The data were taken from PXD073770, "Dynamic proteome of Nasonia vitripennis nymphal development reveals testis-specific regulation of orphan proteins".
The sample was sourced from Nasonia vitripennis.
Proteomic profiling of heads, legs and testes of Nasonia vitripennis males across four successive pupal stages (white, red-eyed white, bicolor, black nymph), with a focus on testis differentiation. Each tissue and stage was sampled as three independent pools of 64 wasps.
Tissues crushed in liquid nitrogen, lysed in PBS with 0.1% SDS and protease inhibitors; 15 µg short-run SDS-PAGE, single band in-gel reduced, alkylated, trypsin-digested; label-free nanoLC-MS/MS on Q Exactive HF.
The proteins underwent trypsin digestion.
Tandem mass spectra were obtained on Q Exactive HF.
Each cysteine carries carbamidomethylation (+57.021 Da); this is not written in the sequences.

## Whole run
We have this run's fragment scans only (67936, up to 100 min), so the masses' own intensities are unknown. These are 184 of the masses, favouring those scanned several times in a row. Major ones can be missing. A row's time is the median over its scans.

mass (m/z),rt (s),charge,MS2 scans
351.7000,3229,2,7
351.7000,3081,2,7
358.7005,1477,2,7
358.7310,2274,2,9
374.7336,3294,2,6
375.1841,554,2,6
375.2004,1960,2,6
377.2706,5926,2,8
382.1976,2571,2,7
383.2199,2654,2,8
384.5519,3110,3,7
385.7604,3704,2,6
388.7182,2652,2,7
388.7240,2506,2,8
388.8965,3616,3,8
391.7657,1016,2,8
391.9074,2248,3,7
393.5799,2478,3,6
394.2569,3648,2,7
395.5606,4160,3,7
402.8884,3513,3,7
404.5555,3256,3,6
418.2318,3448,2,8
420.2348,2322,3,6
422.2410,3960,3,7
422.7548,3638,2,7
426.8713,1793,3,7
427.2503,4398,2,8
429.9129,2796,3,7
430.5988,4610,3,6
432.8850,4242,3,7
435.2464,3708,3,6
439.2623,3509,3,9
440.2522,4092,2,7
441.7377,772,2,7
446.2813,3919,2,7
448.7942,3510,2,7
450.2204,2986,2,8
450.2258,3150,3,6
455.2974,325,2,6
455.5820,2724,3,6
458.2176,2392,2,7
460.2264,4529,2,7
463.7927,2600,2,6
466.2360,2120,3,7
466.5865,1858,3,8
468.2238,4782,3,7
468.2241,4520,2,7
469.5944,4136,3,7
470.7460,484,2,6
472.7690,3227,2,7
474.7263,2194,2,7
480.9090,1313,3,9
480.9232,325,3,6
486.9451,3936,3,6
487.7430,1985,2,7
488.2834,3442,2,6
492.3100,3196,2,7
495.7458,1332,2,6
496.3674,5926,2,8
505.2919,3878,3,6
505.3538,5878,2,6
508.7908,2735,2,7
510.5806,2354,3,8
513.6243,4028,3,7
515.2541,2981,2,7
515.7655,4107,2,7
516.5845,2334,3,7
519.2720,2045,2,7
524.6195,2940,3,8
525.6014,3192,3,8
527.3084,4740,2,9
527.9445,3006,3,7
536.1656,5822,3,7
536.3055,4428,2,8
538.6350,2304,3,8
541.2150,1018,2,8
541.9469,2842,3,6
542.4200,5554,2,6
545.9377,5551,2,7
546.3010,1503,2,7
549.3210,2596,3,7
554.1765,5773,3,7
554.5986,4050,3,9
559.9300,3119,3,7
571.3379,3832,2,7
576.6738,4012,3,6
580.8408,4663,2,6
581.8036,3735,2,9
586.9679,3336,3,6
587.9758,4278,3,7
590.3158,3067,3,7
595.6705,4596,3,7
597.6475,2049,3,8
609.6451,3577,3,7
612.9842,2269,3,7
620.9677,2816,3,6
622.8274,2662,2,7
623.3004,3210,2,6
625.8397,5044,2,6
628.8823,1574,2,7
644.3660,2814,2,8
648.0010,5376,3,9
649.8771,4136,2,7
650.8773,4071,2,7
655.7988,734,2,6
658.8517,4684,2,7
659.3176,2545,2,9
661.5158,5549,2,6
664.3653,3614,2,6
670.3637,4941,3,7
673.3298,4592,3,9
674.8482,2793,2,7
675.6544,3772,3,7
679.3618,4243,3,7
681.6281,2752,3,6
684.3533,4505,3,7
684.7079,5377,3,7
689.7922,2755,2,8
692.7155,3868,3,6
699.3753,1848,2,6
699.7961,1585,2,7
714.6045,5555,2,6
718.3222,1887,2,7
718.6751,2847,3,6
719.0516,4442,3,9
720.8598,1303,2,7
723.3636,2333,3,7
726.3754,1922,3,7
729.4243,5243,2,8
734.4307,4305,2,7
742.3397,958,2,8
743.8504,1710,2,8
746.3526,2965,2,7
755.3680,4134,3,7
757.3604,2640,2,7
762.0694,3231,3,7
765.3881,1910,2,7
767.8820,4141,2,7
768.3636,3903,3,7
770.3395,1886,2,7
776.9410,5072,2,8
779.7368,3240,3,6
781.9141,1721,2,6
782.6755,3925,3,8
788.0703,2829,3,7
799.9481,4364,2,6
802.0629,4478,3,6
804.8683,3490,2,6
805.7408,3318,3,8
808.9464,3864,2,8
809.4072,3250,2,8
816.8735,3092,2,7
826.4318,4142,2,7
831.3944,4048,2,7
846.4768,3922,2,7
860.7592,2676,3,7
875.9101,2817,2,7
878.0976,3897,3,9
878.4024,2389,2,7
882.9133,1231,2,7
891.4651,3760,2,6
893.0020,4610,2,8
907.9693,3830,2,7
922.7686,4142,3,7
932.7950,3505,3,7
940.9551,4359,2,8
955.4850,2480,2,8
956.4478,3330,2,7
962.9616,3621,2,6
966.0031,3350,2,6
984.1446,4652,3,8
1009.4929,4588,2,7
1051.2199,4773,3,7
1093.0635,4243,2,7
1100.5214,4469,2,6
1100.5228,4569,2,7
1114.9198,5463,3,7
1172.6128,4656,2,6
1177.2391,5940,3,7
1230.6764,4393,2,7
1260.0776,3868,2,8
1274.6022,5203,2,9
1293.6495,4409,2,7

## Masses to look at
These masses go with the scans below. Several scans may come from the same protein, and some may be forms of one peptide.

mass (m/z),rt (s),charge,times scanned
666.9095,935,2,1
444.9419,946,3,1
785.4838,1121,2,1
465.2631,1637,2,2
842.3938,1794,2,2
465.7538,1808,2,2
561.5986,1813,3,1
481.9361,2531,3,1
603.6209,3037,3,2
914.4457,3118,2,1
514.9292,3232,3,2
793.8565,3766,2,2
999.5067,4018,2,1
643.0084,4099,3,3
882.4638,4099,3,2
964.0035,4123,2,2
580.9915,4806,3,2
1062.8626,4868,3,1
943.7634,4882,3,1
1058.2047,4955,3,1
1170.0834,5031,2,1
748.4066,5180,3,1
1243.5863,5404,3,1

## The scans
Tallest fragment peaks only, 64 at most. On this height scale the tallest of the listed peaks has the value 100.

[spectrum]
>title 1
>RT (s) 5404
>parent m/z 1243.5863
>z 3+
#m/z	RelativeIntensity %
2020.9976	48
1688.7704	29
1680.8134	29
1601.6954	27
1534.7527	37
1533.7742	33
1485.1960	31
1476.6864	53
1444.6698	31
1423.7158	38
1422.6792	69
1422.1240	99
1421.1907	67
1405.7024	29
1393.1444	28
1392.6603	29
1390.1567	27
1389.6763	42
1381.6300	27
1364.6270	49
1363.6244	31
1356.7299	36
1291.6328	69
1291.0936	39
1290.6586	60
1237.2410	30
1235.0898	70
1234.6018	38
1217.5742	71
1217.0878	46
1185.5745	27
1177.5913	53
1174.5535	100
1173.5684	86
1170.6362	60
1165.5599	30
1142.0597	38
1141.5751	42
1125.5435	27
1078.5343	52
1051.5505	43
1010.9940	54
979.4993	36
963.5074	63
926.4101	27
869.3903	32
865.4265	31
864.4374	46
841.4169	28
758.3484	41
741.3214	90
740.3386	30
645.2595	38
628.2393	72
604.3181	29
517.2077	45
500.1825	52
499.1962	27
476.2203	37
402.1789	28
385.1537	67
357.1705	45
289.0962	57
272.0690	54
Peptide: QCIDQIQGGFFSPNNPNEFQDIVDVLM(+15.99)KWDR as its M+2 isotope (99%)
Marked peaks:
741.32: b6-17
1173.57: y19^2
628.24: b5-17
1421.19: y24^2
385.15: b3-17
963.51: y7
289.10: b2
1010.99: y16^2
272.07: b2-17
1177.59: y9
1476.69: y25-17^2
500.18: b4-17
1078.53: y8
1364.63: b12-18 13C
2021.00: y16
864.44: y6
1217.09: y20^2
517.21: b4
758.35: b6
645.26: b5
476.22: y3
1533.77: y12
869.39: b7-17
1363.62: b12-18
1485.20: y25^2
1237.24: p-17^3
740.34: b6-18
1405.70: y11
1392.66: y23^2
1680.81: y13
1688.77: b15-18
604.32: y4
402.18: b3
1381.63: b12
499.20: b4-18
926.41: b8-17

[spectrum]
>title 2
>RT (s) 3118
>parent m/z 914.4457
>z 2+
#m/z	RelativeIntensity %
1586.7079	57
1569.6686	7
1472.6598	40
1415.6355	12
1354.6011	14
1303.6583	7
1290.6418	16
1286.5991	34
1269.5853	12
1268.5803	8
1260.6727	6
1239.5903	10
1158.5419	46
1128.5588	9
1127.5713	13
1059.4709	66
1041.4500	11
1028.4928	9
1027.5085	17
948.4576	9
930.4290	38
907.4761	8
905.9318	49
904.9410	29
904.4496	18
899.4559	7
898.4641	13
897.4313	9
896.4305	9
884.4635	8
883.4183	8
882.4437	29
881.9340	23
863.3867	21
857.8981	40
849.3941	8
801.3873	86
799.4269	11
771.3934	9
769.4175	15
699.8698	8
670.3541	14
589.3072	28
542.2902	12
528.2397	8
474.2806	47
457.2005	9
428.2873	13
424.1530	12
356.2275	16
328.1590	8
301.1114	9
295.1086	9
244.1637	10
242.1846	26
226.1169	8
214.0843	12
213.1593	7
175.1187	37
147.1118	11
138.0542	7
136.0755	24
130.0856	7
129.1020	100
Peptide: IKNGEQVEEPDDWLR (99%)
Marked peaks:
801.39: y6
1059.47: y8
1586.71: y13
905.93: p-17^2
474.28: y3
1158.54: y9
857.90: y14^2
1472.66: y12
930.43: y7
175.12: y1
1286.60: y10
589.31: y4
242.18: b2
1027.51: b9
356.23: b3
769.42: b7
670.35: b6
1354.60: b12
898.46: b8
1415.64: y11
1269.59: y10-17
542.29: b5
1041.45: y8-18
1239.59: b11
301.11: int. NGE
457.20: y7-17^2
1268.58: y10-18
849.39: y14-17^2
1569.67: y13-17

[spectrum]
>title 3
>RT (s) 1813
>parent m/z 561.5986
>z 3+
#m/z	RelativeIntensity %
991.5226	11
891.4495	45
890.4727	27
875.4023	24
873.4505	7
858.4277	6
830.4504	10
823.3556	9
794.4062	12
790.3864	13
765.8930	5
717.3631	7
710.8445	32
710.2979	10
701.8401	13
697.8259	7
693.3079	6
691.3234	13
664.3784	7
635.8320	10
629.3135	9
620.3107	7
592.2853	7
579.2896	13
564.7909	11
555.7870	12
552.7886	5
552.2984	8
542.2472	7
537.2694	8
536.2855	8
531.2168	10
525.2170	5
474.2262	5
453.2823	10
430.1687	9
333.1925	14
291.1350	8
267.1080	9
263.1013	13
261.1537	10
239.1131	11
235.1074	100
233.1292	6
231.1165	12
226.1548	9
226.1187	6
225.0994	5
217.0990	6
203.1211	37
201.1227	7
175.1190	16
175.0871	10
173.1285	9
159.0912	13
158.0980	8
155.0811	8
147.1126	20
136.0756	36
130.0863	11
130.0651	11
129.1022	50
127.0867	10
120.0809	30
Peptide: DFYEHTPEKFQNK (99%)
Marked peaks:
235.11: a2
129.10: y1-18
136.08: Imm-Y
710.84: y11^2
120.08: Imm-F
890.47: y7
147.11: y1
263.10: b2
701.84: y11-18^2
555.79: y9-18^2
991.52: y8
130.09: y1-17
239.11: int. HT
564.79: y9^2
531.22: int. YEHT
261.15: y2
430.17: int. YEH
267.11: int. EH
629.31: y10^2
536.29: y4
620.31: y10-18^2
664.38: y5
873.45: y7-17

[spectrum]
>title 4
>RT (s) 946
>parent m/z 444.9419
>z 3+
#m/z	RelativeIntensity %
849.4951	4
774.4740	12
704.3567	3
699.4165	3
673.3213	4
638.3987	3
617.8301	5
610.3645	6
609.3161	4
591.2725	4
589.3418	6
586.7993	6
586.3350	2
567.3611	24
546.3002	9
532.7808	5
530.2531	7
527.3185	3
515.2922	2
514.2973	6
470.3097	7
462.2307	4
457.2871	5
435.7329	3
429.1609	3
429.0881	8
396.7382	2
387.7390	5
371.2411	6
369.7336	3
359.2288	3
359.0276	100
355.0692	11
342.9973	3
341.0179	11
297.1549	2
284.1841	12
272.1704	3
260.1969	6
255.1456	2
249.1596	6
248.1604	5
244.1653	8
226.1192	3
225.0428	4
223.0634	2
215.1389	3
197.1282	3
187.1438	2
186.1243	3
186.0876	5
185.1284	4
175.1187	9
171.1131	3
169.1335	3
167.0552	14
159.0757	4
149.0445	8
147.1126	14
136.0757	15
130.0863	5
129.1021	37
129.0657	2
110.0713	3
Peptide: IKKNPNAPVVPR (99%)
Marked peaks:
567.36: y5
284.18: y5^2
175.12: y1
470.31: y4
371.24: y3
610.36: y11^2
849.50: y8
272.17: y2
638.40: y6
186.12: y3^2
255.15: y2-17

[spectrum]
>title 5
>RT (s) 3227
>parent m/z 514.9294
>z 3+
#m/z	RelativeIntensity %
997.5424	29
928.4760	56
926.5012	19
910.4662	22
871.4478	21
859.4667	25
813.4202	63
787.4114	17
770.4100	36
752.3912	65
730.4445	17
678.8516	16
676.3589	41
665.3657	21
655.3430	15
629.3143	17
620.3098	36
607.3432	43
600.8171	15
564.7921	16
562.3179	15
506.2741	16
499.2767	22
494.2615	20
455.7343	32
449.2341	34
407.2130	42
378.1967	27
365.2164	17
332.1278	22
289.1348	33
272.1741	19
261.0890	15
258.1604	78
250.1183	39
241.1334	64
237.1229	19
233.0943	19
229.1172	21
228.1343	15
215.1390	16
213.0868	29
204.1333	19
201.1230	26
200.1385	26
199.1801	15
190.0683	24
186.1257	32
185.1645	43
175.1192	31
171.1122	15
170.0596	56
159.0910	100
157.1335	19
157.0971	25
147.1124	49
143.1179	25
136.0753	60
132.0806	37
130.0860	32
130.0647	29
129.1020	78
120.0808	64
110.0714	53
Peptide: WVEMAIHNIASSGK (99%)
Marked peaks:
159.09: Imm-W
258.16: a2
129.10: y1-18
813.42: y8
110.07: Imm-H
147.11: y1
407.21: y8^2
676.36: y7
620.31: y12-18^2
449.23: y5
130.09: y1-17
997.54: y10
378.20: y4
499.28: y10^2
332.13: int. EMA
204.13: y2
926.50: y9
629.31: y12^2
564.79: y11^2
678.85: y13^2
562.32: y6
Further peaks fit a co-eluting peptide: VGTYLEFAK, 2+, precursor 514.28. Ions: b2 157.10, y3 365.22, y4 494.26, y5 607.34, y6 770.41, y7 871.45, y8 928.48

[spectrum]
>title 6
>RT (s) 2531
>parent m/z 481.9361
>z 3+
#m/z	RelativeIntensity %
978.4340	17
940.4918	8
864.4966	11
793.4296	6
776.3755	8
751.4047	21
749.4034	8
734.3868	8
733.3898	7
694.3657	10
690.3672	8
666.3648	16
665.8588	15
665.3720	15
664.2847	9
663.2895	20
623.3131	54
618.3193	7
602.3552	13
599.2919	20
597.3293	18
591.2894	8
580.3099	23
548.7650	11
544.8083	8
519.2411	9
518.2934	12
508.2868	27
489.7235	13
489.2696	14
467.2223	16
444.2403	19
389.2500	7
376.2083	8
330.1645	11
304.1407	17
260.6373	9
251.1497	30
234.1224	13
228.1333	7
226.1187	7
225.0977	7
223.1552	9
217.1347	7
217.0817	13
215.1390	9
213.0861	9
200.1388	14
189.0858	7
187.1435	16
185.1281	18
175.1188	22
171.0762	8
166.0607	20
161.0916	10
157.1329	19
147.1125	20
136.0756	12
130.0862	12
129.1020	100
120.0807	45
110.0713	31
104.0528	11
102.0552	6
Peptide: IHSEILKDSVFR (99%)
Marked peaks:
623.31: y5
120.08: Imm-F
110.07: Imm-H
251.15: b2
508.29: y4
580.31: b5
175.12: y1
751.40: y6
444.24: y11^3
597.33: y10^2
666.36: y11^2 13C
467.22: b4
665.86: y11^2
330.16: int. SEI
864.50: y7
223.16: a2
544.81: y9-18^2
734.39: y6-17
376.21: y6^2
102.06: Imm-E
Further peaks fit a co-eluting peptide: RM(+15.99)PFDLFENKK, 3+, precursor 480.91. Ions: y1 147.11, b2 304.14, y3 389.25, y4 518.29, b5 663.29, b6 776.38

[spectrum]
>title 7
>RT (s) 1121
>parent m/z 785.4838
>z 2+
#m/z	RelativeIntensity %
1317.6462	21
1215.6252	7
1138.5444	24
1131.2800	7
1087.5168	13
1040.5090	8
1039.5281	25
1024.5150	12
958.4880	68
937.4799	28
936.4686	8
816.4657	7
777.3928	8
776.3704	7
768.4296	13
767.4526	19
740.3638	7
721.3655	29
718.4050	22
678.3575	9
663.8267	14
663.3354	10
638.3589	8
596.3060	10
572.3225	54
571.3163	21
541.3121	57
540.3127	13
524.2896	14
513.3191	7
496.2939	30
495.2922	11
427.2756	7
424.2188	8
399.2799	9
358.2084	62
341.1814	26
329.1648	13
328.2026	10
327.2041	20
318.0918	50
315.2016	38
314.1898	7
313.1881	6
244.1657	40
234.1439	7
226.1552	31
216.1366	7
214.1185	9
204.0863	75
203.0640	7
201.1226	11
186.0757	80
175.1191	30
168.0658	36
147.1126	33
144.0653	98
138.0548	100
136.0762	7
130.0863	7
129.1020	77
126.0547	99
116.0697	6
Peptide: none found

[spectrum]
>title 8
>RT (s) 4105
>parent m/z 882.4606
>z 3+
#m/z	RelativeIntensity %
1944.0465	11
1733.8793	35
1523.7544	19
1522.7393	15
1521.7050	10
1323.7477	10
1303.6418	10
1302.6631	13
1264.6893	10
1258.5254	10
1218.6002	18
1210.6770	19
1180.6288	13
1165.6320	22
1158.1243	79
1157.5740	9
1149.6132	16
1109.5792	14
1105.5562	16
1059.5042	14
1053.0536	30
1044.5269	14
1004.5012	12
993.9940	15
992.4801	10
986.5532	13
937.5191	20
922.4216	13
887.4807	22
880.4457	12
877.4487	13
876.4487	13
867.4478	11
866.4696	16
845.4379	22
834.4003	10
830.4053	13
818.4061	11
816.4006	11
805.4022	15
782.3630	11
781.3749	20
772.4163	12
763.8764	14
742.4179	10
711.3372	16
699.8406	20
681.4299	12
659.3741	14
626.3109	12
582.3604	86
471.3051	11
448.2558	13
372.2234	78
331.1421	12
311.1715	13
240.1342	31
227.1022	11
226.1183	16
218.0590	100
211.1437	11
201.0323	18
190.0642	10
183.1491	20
Peptide: ARPEFMLPVNFYGHVIDTPEGKK (90%)
Marked peaks:
887.48: y8
845.44: b7
1523.75: b13 13C
993.99: b17^2
1522.74: b13
659.37: y6
1044.53: b18^2
986.55: y9
830.41: b14^2
1180.63: y11
1302.66: b11
876.45: p-18^3
1157.57: b20^2
Further peaks fit a co-eluting peptide: GCIPLGSGVDGTHAISNSQLVPLPQK, 3+, precursor 882.47. Ions: b2 218.06, b3 331.14, y3 372.22, y5 582.36, y6 681.43, y11 1210.68

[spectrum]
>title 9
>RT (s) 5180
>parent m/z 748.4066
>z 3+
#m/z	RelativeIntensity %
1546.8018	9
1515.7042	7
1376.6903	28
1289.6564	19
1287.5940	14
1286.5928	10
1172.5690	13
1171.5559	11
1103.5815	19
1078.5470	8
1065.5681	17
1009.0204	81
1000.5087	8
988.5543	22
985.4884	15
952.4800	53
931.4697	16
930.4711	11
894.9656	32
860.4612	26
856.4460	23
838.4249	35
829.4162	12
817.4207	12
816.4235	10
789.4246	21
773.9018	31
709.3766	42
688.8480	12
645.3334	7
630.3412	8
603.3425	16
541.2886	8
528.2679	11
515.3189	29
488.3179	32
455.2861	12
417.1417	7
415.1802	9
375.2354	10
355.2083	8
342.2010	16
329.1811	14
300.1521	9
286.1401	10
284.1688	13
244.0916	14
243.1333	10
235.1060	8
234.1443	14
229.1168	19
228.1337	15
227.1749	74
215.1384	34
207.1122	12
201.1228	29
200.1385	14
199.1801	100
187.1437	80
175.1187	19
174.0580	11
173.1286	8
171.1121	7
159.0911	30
Peptide: ILIDIEGLSWDKAWDITVR (99%)
Marked peaks:
199.18: a2
1009.02: y17^2
187.14: int. IT-28
227.17: b2
952.48: y16^2
838.42: y14^2
215.14: int. IT
894.97: y15^2
488.32: y4
773.90: y13^2
159.09: Imm-W
201.12: int. LS
1376.69: y11
860.46: y7
988.55: y8
789.42: y6
229.12: int. ID
1103.58: y9
1289.66: y10
175.12: y1
1065.57: y18^2
603.34: y5
342.20: int. LID
200.14: int. KA
688.85: y11^2
455.29: b4
829.42: y14-18^2
243.13: int. IE
375.24: y3
300.15: int. IEG
415.18: int. DIEG
1546.80: y13
173.13: int. LS-28
1000.51: y17-17^2
171.11: int. GL
645.33: y10^2

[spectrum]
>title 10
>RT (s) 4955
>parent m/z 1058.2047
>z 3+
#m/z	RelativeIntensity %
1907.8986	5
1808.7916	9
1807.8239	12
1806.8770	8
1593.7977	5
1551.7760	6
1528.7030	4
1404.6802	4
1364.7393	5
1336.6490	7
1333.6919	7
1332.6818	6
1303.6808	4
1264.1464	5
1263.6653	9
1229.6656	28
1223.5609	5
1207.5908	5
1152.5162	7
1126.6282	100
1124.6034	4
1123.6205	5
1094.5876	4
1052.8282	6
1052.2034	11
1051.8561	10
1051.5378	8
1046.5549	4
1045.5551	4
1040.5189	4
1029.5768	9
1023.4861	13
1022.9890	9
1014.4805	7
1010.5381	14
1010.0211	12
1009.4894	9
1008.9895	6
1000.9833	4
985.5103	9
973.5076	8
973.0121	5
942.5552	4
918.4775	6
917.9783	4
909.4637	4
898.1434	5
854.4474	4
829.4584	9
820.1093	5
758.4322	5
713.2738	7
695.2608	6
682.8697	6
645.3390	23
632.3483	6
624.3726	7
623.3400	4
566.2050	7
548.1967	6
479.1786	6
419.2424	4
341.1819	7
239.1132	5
Peptide: TDFDSFPDKVAIQLNDTHPSLAIPELMR as its M+2 isotope (99%)
Marked peaks:
1126.63: y10
1229.67: y22^2
645.34: y5
1023.49: b18^2 13C
1010.02: y18^2
1051.86: p-17^3
1263.67: y11
985.51: y26^3
829.46: y7
1022.99: b18^2
1029.58: y9
1051.54: p-18^3
1806.88: b16
713.27: b6
624.37: int. PDKVAI
1336.65: b12
566.21: b5
341.18: int. PDK
1152.52: b10
1014.48: b18-17^2
695.26: b6-18
479.18: b4
918.48: y16^2 13C
632.35: y11^2
548.20: b5-18
682.87: y12^2
1223.56: b11
758.43: y6
1123.62: y20^2
1364.74: y12
239.11: int. TH
1907.90: b17
1593.80: y14
917.98: y16^2
419.24: y3
942.56: y8
623.34: y11-18^2
909.46: y16-17^2

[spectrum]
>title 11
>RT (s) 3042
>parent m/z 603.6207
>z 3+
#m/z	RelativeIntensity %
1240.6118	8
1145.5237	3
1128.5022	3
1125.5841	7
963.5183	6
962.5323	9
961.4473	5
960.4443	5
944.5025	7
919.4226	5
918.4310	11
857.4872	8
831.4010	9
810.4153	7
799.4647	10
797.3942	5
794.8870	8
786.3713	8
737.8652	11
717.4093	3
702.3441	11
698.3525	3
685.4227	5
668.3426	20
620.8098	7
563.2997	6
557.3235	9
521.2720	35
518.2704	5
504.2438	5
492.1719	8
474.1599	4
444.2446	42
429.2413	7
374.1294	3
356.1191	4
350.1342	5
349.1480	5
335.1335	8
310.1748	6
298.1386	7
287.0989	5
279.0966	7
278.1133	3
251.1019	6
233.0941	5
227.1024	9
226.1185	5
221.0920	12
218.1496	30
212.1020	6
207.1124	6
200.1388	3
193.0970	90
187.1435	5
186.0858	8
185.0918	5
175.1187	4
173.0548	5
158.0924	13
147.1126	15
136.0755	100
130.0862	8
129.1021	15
Peptide: GYNAYDYYNKLPEAK (99%)
Marked peaks:
136.08: Imm-Y
193.10: a2
444.24: y4
218.15: y2
129.10: y1-18
147.11: y1
158.09: int. NA-28
221.09: b2
737.87: y12^2
702.34: y11^2
799.46: y7
962.53: y8
227.10: int. PE
557.32: y5
186.09: int. NA
1240.61: y10
794.89: y13^2
786.37: y13-17^2
130.09: y1-17
335.13: b3
620.81: y10^2
279.10: int. YD
1125.58: y9
298.14: int. PEA
563.30: y9^2
251.10: int. YD-28
349.15: int. YNA
685.42: y6
350.13: int. AYD
200.14: y2-18
278.11: int. YN

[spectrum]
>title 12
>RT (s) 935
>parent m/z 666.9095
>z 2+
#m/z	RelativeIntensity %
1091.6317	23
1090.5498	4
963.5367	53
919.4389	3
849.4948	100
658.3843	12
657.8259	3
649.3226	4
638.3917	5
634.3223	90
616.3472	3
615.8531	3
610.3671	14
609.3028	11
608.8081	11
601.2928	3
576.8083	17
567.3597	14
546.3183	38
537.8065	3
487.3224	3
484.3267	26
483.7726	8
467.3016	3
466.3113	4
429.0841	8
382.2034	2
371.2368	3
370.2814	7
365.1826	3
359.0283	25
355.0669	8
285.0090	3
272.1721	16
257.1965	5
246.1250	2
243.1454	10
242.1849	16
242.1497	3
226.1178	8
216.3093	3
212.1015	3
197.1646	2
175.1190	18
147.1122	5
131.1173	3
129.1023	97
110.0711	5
The same neutral mass as scan 4, in a different charge state and at about the same time. The peaks in common include scan 4's y1, y2, y3, y5, y6, y8 and y11^2.
Peptide: IKKNPNAPVVPR (99%)
Marked peaks:
849.49: y8
963.54: y9
546.32: y10^2
484.33: b4
1091.63: y10
175.12: y1
242.18: b2
272.17: y2
567.36: y5
610.37: y11^2
243.15: int. KN
370.28: b3
257.20: int. KK
638.39: y6
466.31: b4-18
537.81: y10-17^2
467.30: b4-17
371.24: y3
212.10: int. NP

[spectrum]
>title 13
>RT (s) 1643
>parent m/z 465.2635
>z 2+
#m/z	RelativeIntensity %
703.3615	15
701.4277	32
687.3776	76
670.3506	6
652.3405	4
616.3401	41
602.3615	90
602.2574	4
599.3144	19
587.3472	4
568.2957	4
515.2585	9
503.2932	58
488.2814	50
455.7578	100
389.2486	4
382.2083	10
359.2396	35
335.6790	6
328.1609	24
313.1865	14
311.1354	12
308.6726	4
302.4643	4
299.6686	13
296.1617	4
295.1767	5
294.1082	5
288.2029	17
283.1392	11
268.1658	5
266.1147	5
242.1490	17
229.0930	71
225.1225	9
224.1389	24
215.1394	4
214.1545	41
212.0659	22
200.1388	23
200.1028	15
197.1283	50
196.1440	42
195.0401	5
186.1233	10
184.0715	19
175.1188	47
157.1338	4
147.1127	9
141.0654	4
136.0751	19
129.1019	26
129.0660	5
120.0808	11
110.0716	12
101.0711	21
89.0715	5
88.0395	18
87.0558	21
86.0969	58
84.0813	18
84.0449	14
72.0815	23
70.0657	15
Peptide: NNVVNTLR (98%)
Marked peaks:
602.36: y5
229.09: b2
503.29: y4
86.10: Imm-L/I
175.12: y1
701.43: y6
328.16: b3
72.08: Imm-V
212.07: b2-17
87.06: a1
288.20: y2
311.14: b3-17
389.25: y3
Further peaks fit a co-eluting peptide: QLAQEALR, 2+, precursor 464.76. Ions: b2 242.15, b3 313.19, y3 359.24, y4 488.28, y5 616.34, y6 687.38

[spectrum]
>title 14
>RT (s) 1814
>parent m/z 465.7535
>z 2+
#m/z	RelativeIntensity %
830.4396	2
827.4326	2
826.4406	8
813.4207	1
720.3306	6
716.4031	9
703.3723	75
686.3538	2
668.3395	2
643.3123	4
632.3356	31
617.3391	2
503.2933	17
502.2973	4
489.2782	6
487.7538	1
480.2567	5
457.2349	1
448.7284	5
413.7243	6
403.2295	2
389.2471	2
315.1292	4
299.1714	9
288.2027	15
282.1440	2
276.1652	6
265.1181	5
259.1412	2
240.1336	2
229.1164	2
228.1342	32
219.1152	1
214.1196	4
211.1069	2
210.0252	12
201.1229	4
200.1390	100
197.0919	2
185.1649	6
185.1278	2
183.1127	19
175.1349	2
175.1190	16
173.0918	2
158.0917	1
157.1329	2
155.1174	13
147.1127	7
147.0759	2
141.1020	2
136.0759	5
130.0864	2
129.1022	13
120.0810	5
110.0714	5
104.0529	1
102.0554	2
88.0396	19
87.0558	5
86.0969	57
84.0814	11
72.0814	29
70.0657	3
Peptide: NLAENITR (99%)
Marked peaks:
200.14: a2
703.37: y6
86.10: Imm-L/I
228.13: b2
632.34: y5
503.29: y4
175.12: y1
299.17: b3
276.17: y2
87.06: a1
315.13: int. AEN
389.25: y3
102.06: Imm-E
157.13: int. LA-28
211.11: b2-17
282.14: b3-17
185.13: int. LA
259.14: y2-17
158.09: y1-17

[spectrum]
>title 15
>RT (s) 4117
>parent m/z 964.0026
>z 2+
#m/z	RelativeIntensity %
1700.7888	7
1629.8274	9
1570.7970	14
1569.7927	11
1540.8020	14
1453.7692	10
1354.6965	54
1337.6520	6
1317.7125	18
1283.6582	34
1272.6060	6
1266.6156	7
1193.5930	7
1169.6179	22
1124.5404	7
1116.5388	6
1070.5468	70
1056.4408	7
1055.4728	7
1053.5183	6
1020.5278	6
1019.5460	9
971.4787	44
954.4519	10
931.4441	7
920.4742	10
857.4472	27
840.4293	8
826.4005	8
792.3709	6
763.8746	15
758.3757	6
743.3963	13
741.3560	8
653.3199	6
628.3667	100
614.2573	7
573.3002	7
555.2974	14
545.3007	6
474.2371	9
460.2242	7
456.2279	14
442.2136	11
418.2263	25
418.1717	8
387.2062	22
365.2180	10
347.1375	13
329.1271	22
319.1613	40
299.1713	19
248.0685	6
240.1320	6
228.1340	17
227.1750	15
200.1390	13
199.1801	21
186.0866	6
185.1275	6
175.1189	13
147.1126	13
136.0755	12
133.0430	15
Peptide: LICSVANVVNNDPIVGDK (99%)
Marked peaks:
628.37: y6
1354.70: y13
971.48: y9
319.16: y3
1283.66: y12
857.45: b8
418.23: y4
1169.62: y11
329.13: int. CSV-18
387.21: b3
199.18: a2
133.04: Imm-C(cam)
227.18: b2
1540.80: y15
456.23: b4-18
555.30: b5-18
743.40: y7
147.11: y1
347.14: int. CSV
954.45: y9-17
1453.77: y14
474.24: b4
741.36: b7-17
840.43: b8-17
460.22: int. ICSV
573.30: b5
248.07: int. CS
186.09: int. AN
1053.52: y10-17

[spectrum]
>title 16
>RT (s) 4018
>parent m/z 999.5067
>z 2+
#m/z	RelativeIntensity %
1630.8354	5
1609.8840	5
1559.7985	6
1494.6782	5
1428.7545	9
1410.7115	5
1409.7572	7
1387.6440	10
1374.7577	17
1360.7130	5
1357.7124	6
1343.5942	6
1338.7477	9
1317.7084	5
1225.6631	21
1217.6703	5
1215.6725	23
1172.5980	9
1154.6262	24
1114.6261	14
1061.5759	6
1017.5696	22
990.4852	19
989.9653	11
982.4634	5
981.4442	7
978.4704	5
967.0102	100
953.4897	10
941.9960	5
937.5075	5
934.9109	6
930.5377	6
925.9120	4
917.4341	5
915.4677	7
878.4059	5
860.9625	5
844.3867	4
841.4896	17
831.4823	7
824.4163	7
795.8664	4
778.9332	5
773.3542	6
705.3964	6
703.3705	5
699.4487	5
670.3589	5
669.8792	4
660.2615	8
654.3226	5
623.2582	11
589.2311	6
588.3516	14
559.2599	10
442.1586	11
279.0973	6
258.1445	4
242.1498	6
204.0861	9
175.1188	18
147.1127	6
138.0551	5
Peptide: DYYFALAHSVKDNLVSR (99%)
Marked peaks:
1154.63: y10
1017.57: y9
1225.66: y11
175.12: y1
588.35: y5
442.16: b3
1338.75: y12
660.26: b5
981.44: b8
705.40: y13^2
930.54: y8
589.23: b4
279.10: b2
773.35: b6
942.00: y16^2
778.93: y14^2
703.37: y6
669.88: y12^2
844.39: b7

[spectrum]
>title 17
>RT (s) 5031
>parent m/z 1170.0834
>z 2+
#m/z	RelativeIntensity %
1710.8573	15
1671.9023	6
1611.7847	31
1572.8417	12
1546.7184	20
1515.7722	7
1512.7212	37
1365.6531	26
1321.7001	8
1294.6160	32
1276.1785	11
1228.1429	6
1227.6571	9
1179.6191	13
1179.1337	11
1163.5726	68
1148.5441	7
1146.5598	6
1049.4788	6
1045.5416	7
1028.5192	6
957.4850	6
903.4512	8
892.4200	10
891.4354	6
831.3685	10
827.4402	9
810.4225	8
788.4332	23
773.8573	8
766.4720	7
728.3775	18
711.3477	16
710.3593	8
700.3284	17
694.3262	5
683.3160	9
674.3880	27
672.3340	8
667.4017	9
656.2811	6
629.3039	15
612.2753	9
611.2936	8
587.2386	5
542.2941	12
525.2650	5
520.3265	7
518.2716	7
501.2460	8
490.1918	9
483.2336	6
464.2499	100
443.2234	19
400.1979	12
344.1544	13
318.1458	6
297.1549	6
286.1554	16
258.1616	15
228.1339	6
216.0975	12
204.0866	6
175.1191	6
Peptide: WVNTQVVFAMPYDNPIPGYK (99%)
Marked peaks:
464.25: y4
1163.57: y10
1512.72: y13
1294.62: y11
1611.78: y14
674.39: y6
1365.65: y12
788.43: y7
443.22: int. VNTQ
728.38: b6
700.33: int. PYDNPI
286.16: b2
711.35: b6-17
629.30: b5
1710.86: y15
258.16: a2
344.15: int. NTQ
216.10: int. NT
400.20: b3
490.19: int. PYDN
827.44: b7
612.28: b5-17
710.36: b6-18
903.45: y8
810.42: b7-17
501.25: b4
611.29: b5-18
1045.54: b9
957.49: b8-17
483.23: b4-18
1028.52: b9-17
228.13: int. QV
318.15: int. PGY

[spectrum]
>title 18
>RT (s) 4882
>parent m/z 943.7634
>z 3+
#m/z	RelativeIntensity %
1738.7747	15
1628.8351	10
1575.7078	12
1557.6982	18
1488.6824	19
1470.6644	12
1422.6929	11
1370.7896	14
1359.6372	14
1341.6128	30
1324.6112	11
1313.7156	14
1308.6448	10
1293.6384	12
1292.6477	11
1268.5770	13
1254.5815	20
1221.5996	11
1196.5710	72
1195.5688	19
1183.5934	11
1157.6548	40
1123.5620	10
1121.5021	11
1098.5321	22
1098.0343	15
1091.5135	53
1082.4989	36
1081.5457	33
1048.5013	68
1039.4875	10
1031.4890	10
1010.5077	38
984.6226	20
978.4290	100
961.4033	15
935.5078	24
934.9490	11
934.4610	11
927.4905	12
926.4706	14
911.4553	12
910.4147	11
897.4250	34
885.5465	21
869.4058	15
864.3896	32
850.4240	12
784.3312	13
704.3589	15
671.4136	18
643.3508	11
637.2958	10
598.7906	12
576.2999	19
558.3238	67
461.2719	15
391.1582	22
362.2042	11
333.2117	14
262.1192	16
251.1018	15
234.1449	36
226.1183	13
Peptide: WDRYYLLADYESYINCQDQVSK (99%)
Marked peaks:
978.43: y8
1196.57: b9
1091.51: y9
1010.51: b7
234.14: y2
897.43: b6
1081.55: b8
864.39: y7
1341.61: y11
1254.58: y10
576.30: y5
1488.68: b11
1557.70: b12-18
704.36: y6
251.10: int. SY
461.27: y4
1738.77: b13
961.40: y8-17
1359.64: b10
333.21: y3
598.79: b9^2
1575.71: b12
1470.66: y12

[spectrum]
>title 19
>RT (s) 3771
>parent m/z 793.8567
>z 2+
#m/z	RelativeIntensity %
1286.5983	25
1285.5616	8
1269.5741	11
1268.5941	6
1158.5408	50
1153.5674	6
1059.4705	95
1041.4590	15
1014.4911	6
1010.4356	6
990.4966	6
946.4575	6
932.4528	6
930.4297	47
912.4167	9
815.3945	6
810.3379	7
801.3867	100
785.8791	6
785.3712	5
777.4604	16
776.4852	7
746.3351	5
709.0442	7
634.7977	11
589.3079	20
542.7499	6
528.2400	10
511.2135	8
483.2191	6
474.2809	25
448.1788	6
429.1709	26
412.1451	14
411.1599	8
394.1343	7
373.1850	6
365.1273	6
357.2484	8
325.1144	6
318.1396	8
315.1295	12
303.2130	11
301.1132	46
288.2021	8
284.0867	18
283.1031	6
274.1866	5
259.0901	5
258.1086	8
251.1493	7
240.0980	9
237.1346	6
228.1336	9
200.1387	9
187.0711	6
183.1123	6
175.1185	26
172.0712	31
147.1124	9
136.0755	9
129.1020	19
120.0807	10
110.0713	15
Against scan 2, this peptide measures about 241.18 Da lighter. The peaks in common include scan 2's y1, y3, y4, y6, y7, y8, y9 and y10. Moved by the same mass: that scan's b5 to 301.11 (b3 here), b6 to 429.17 (b4 here), b7 to 528.24 (b5 here).
Peptide: NGEQVEEPDDWLR (99%)
Marked peaks:
801.39: y6
1059.47: y8
1158.54: y9
930.43: y7
301.11: b3
172.07: b2
429.17: b4
175.12: y1
1286.60: y10
474.28: y3
589.31: y4
284.09: b3-17
1041.46: y8-18
412.15: b4-17
315.13: int. GEQ
1269.57: y10-17
634.80: y10-18^2
528.24: b5
912.42: y7-18
200.14: int. QV-28
228.13: int. QV
240.10: int. EQ-18
258.11: int. EQ
288.20: y2
411.16: b4-18
511.21: b5-17
283.10: b3-18
187.07: int. GE
1268.59: y10-18
259.09: int. EE

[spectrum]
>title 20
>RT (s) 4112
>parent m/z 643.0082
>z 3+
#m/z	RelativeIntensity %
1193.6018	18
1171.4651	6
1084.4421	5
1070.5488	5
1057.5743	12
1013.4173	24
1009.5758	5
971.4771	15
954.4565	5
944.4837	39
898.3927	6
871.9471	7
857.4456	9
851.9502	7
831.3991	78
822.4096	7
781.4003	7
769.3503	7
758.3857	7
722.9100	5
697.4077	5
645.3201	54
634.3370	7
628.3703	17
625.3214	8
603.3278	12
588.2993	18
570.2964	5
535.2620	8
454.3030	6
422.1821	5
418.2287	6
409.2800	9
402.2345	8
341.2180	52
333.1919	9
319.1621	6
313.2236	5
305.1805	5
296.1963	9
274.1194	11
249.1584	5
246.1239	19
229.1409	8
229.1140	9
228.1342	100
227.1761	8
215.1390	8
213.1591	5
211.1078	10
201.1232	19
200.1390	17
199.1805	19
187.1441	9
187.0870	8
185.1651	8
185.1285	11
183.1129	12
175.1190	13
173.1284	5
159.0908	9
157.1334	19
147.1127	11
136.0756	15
Same neutral mass as scan 15, at another charge and at about the same time. The peaks in common include scan 15's b2, b8, y1, y3, y4, y6 and y9.
Peptide: LICSVANVVNNDPIVGDK (90%)
Marked peaks:
199.18: a2
628.37: y6
971.48: y9
147.11: y1
857.45: b8
227.18: b2
758.39: b7
418.23: y4
319.16: y3
1070.55: b10
954.46: y9-17

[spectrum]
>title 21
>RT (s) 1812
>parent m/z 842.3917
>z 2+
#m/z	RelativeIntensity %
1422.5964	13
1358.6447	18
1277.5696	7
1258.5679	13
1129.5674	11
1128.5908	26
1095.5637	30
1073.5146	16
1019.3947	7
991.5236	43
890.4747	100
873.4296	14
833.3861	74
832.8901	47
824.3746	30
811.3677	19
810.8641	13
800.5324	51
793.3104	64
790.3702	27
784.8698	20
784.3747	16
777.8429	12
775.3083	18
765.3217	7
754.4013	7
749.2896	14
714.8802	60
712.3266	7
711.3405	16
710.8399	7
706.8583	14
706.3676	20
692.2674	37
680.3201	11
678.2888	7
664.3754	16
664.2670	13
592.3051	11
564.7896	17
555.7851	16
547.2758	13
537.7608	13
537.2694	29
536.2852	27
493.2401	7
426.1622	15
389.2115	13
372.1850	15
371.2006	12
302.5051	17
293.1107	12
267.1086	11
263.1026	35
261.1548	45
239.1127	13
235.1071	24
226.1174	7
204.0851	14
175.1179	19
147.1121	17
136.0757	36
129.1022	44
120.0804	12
Peptide: DFYEHTPEKFQNK as its M+1 isotope (99%)
Marked peaks:
890.47: y7
833.39: p-17^2
793.31: b6
832.89: p-18^2
261.15: y2
129.10: y1-18
991.52: y8
692.27: b5
136.08: Imm-Y
263.10: b2
536.29: y4
1128.59: y9
235.11: a2
784.87: y12^2 13C
775.31: b6-18
564.79: y9^2
147.11: y1
555.79: y9-18^2
784.37: y12^2
664.38: y5
711.34: y11^2 13C
426.16: b3
372.19: y3-17
873.43: y7-17
239.11: int. HT
664.27: a5
389.21: y3
293.11: int. YE
120.08: Imm-F
371.20: y3-18
267.11: int. EH
710.84: y11^2
765.32: a6
1019.39: b8
1277.57: b10-17

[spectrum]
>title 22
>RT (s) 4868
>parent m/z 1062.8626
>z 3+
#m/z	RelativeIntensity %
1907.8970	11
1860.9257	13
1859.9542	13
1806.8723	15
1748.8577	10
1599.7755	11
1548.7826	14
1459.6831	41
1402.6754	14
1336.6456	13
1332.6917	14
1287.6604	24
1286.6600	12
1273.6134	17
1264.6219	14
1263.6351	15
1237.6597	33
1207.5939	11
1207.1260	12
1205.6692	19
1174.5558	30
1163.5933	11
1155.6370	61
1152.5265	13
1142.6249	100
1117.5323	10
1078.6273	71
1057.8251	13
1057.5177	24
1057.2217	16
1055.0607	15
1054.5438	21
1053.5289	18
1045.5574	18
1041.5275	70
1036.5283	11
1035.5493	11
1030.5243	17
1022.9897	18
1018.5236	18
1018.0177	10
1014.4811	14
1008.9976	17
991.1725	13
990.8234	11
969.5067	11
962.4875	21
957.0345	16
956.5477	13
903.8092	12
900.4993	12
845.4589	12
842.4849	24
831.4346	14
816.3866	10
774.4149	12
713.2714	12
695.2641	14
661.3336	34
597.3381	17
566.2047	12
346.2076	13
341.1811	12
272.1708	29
Peptide: TDFDSFPDKVAIQLNDTHPSLAIPELM(+15.99)R (90%)
Marked peaks:
1142.62: y10
1078.63: y10-64
1041.53: p-64^3
661.33: y5
1237.66: y22^2
1022.99: b18^2
1045.56: y9
1018.52: y18^2 13C
597.34: y5-64
1263.64: b23^2
1806.87: b16
695.26: b6-18
1014.48: b18-17^2
1336.65: b12
1152.53: b10
341.18: int. PDK
774.41: y6
713.27: b6
845.46: y7
566.20: b5
1907.90: b17
1018.02: y18^2

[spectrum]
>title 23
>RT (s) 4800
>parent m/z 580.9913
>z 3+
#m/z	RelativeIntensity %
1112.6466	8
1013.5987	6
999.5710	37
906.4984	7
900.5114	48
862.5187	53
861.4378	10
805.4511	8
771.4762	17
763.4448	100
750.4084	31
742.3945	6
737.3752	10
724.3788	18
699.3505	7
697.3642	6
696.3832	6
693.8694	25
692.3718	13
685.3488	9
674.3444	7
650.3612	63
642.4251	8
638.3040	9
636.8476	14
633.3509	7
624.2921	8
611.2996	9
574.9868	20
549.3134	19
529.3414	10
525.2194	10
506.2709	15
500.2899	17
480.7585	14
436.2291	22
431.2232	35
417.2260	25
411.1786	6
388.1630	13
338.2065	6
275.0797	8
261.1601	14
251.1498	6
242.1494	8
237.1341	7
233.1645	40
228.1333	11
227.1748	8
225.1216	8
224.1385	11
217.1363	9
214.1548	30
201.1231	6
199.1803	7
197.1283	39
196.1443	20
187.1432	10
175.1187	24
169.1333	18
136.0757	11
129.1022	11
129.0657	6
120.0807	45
Peptide: QLLNCLHVITLFNR (99%)
Marked peaks:
763.44: y6
650.36: y5
862.52: y7
120.08: Imm-F
233.16: int. LF-28
999.57: y8
431.22: b7-18^2
750.41: y12^2
214.15: a2
693.87: y11^2
175.12: y1
436.23: y3
574.99: p-18^3
549.31: y4
724.38: b6-18
500.29: y8^2
636.85: y10^2
261.16: int. LF
480.76: b8-18^2
388.16: int. LNC
224.14: b2-18
228.13: int. LN
525.22: int. NCLH
861.44: b7-18
611.30: b5-18
685.35: y11-17^2
242.15: b2
275.08: int. NC
227.17: int. LL
225.12: b2-17
1112.65: y9
237.13: int. HV
199.18: int. LL-28
251.15: int. LH
338.21: b3-17
742.39: b6
411.18: int. CLH

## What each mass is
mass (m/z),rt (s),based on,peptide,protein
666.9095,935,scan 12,IKKNPNAPVVPR,"Alpha-1,4 glucan phosphorylase (A0A7M7H8P1)"
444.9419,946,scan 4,IKKNPNAPVVPR,"Alpha-1,4 glucan phosphorylase (A0A7M7H8P1)"
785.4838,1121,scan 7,not assigned,-
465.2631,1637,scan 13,NNVVNTLR,"Alpha-1,4 glucan phosphorylase (A0A7M7H8P1)"
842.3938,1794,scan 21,DFYEHTPEKFQNK as its M+1 isotope,"Alpha-1,4 glucan phosphorylase (A0A7M7H8P1)"
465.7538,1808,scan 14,NLAENITR,"Alpha-1,4 glucan phosphorylase (A0A7M7H8P1)"
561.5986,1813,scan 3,DFYEHTPEKFQNK,"Alpha-1,4 glucan phosphorylase (A0A7M7H8P1)"
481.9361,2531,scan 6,IHSEILKDSVFR,"Alpha-1,4 glucan phosphorylase (A0A7M7H8P1)"
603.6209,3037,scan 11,GYNAYDYYNKLPEAK,"Alpha-1,4 glucan phosphorylase (A0A7M7H8P1)"
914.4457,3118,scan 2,IKNGEQVEEPDDWLR,"Alpha-1,4 glucan phosphorylase (A0A7M7H8P1)"
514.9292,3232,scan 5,WVEMAIHNIASSGK,"Alpha-1,4 glucan phosphorylase (A0A7M7H8P1)"
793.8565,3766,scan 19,NGEQVEEPDDWLR,"Alpha-1,4 glucan phosphorylase (A0A7M7H8P1)"
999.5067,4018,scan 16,DYYFALAHSVKDNLVSR,"Alpha-1,4 glucan phosphorylase (A0A7M7H8P1)"
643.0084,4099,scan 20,LICSVANVVNNDPIVGDK,"Alpha-1,4 glucan phosphorylase (A0A7M7H8P1)"
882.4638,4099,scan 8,ARPEFMLPVNFYGHVIDTPEGKK,"Alpha-1,4 glucan phosphorylase (A0A7M7H8P1)"
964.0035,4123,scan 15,LICSVANVVNNDPIVGDK,"Alpha-1,4 glucan phosphorylase (A0A7M7H8P1)"
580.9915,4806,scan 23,QLLNCLHVITLFNR,"Alpha-1,4 glucan phosphorylase (A0A7M7H8P1)"
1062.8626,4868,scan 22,TDFDSFPDKVAIQLNDTHPSLAIPELM(+15.99)R,"Alpha-1,4 glucan phosphorylase (A0A7M7H8P1)"
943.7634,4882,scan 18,WDRYYLLADYESYINCQDQVSK,"Alpha-1,4 glucan phosphorylase (A0A7M7H8P1)"
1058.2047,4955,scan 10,TDFDSFPDKVAIQLNDTHPSLAIPELMR as its M+2 isotope,"Alpha-1,4 glucan phosphorylase (A0A7M7H8P1)"
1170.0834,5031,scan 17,WVNTQVVFAMPYDNPIPGYK,"Alpha-1,4 glucan phosphorylase (A0A7M7H8P1)"
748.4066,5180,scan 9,ILIDIEGLSWDKAWDITVR,"Alpha-1,4 glucan phosphorylase (A0A7M7H8P1)"
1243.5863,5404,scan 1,QCIDQIQGGFFSPNNPNEFQDIVDVLM(+15.99)KWDR as its M+2 isotope,"Alpha-1,4 glucan phosphorylase (A0A7M7H8P1)"

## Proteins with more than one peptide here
- Scans 1, 2, 3, 4, 5, 6, 8, 9, 10, 11, 12, 13, 14, 15, 16, 17, 18, 19, 20, 21, 22 and 23: 18 peptides of Alpha-1,4 glucan phosphorylase (100117812, A0A7M7H8P1). These scans cover residues 51-67, 171-185, 193-243, 271-278, 325-371, 459-483, 577-602, 623-640, 726-790 and 798-811 of its 844 residues.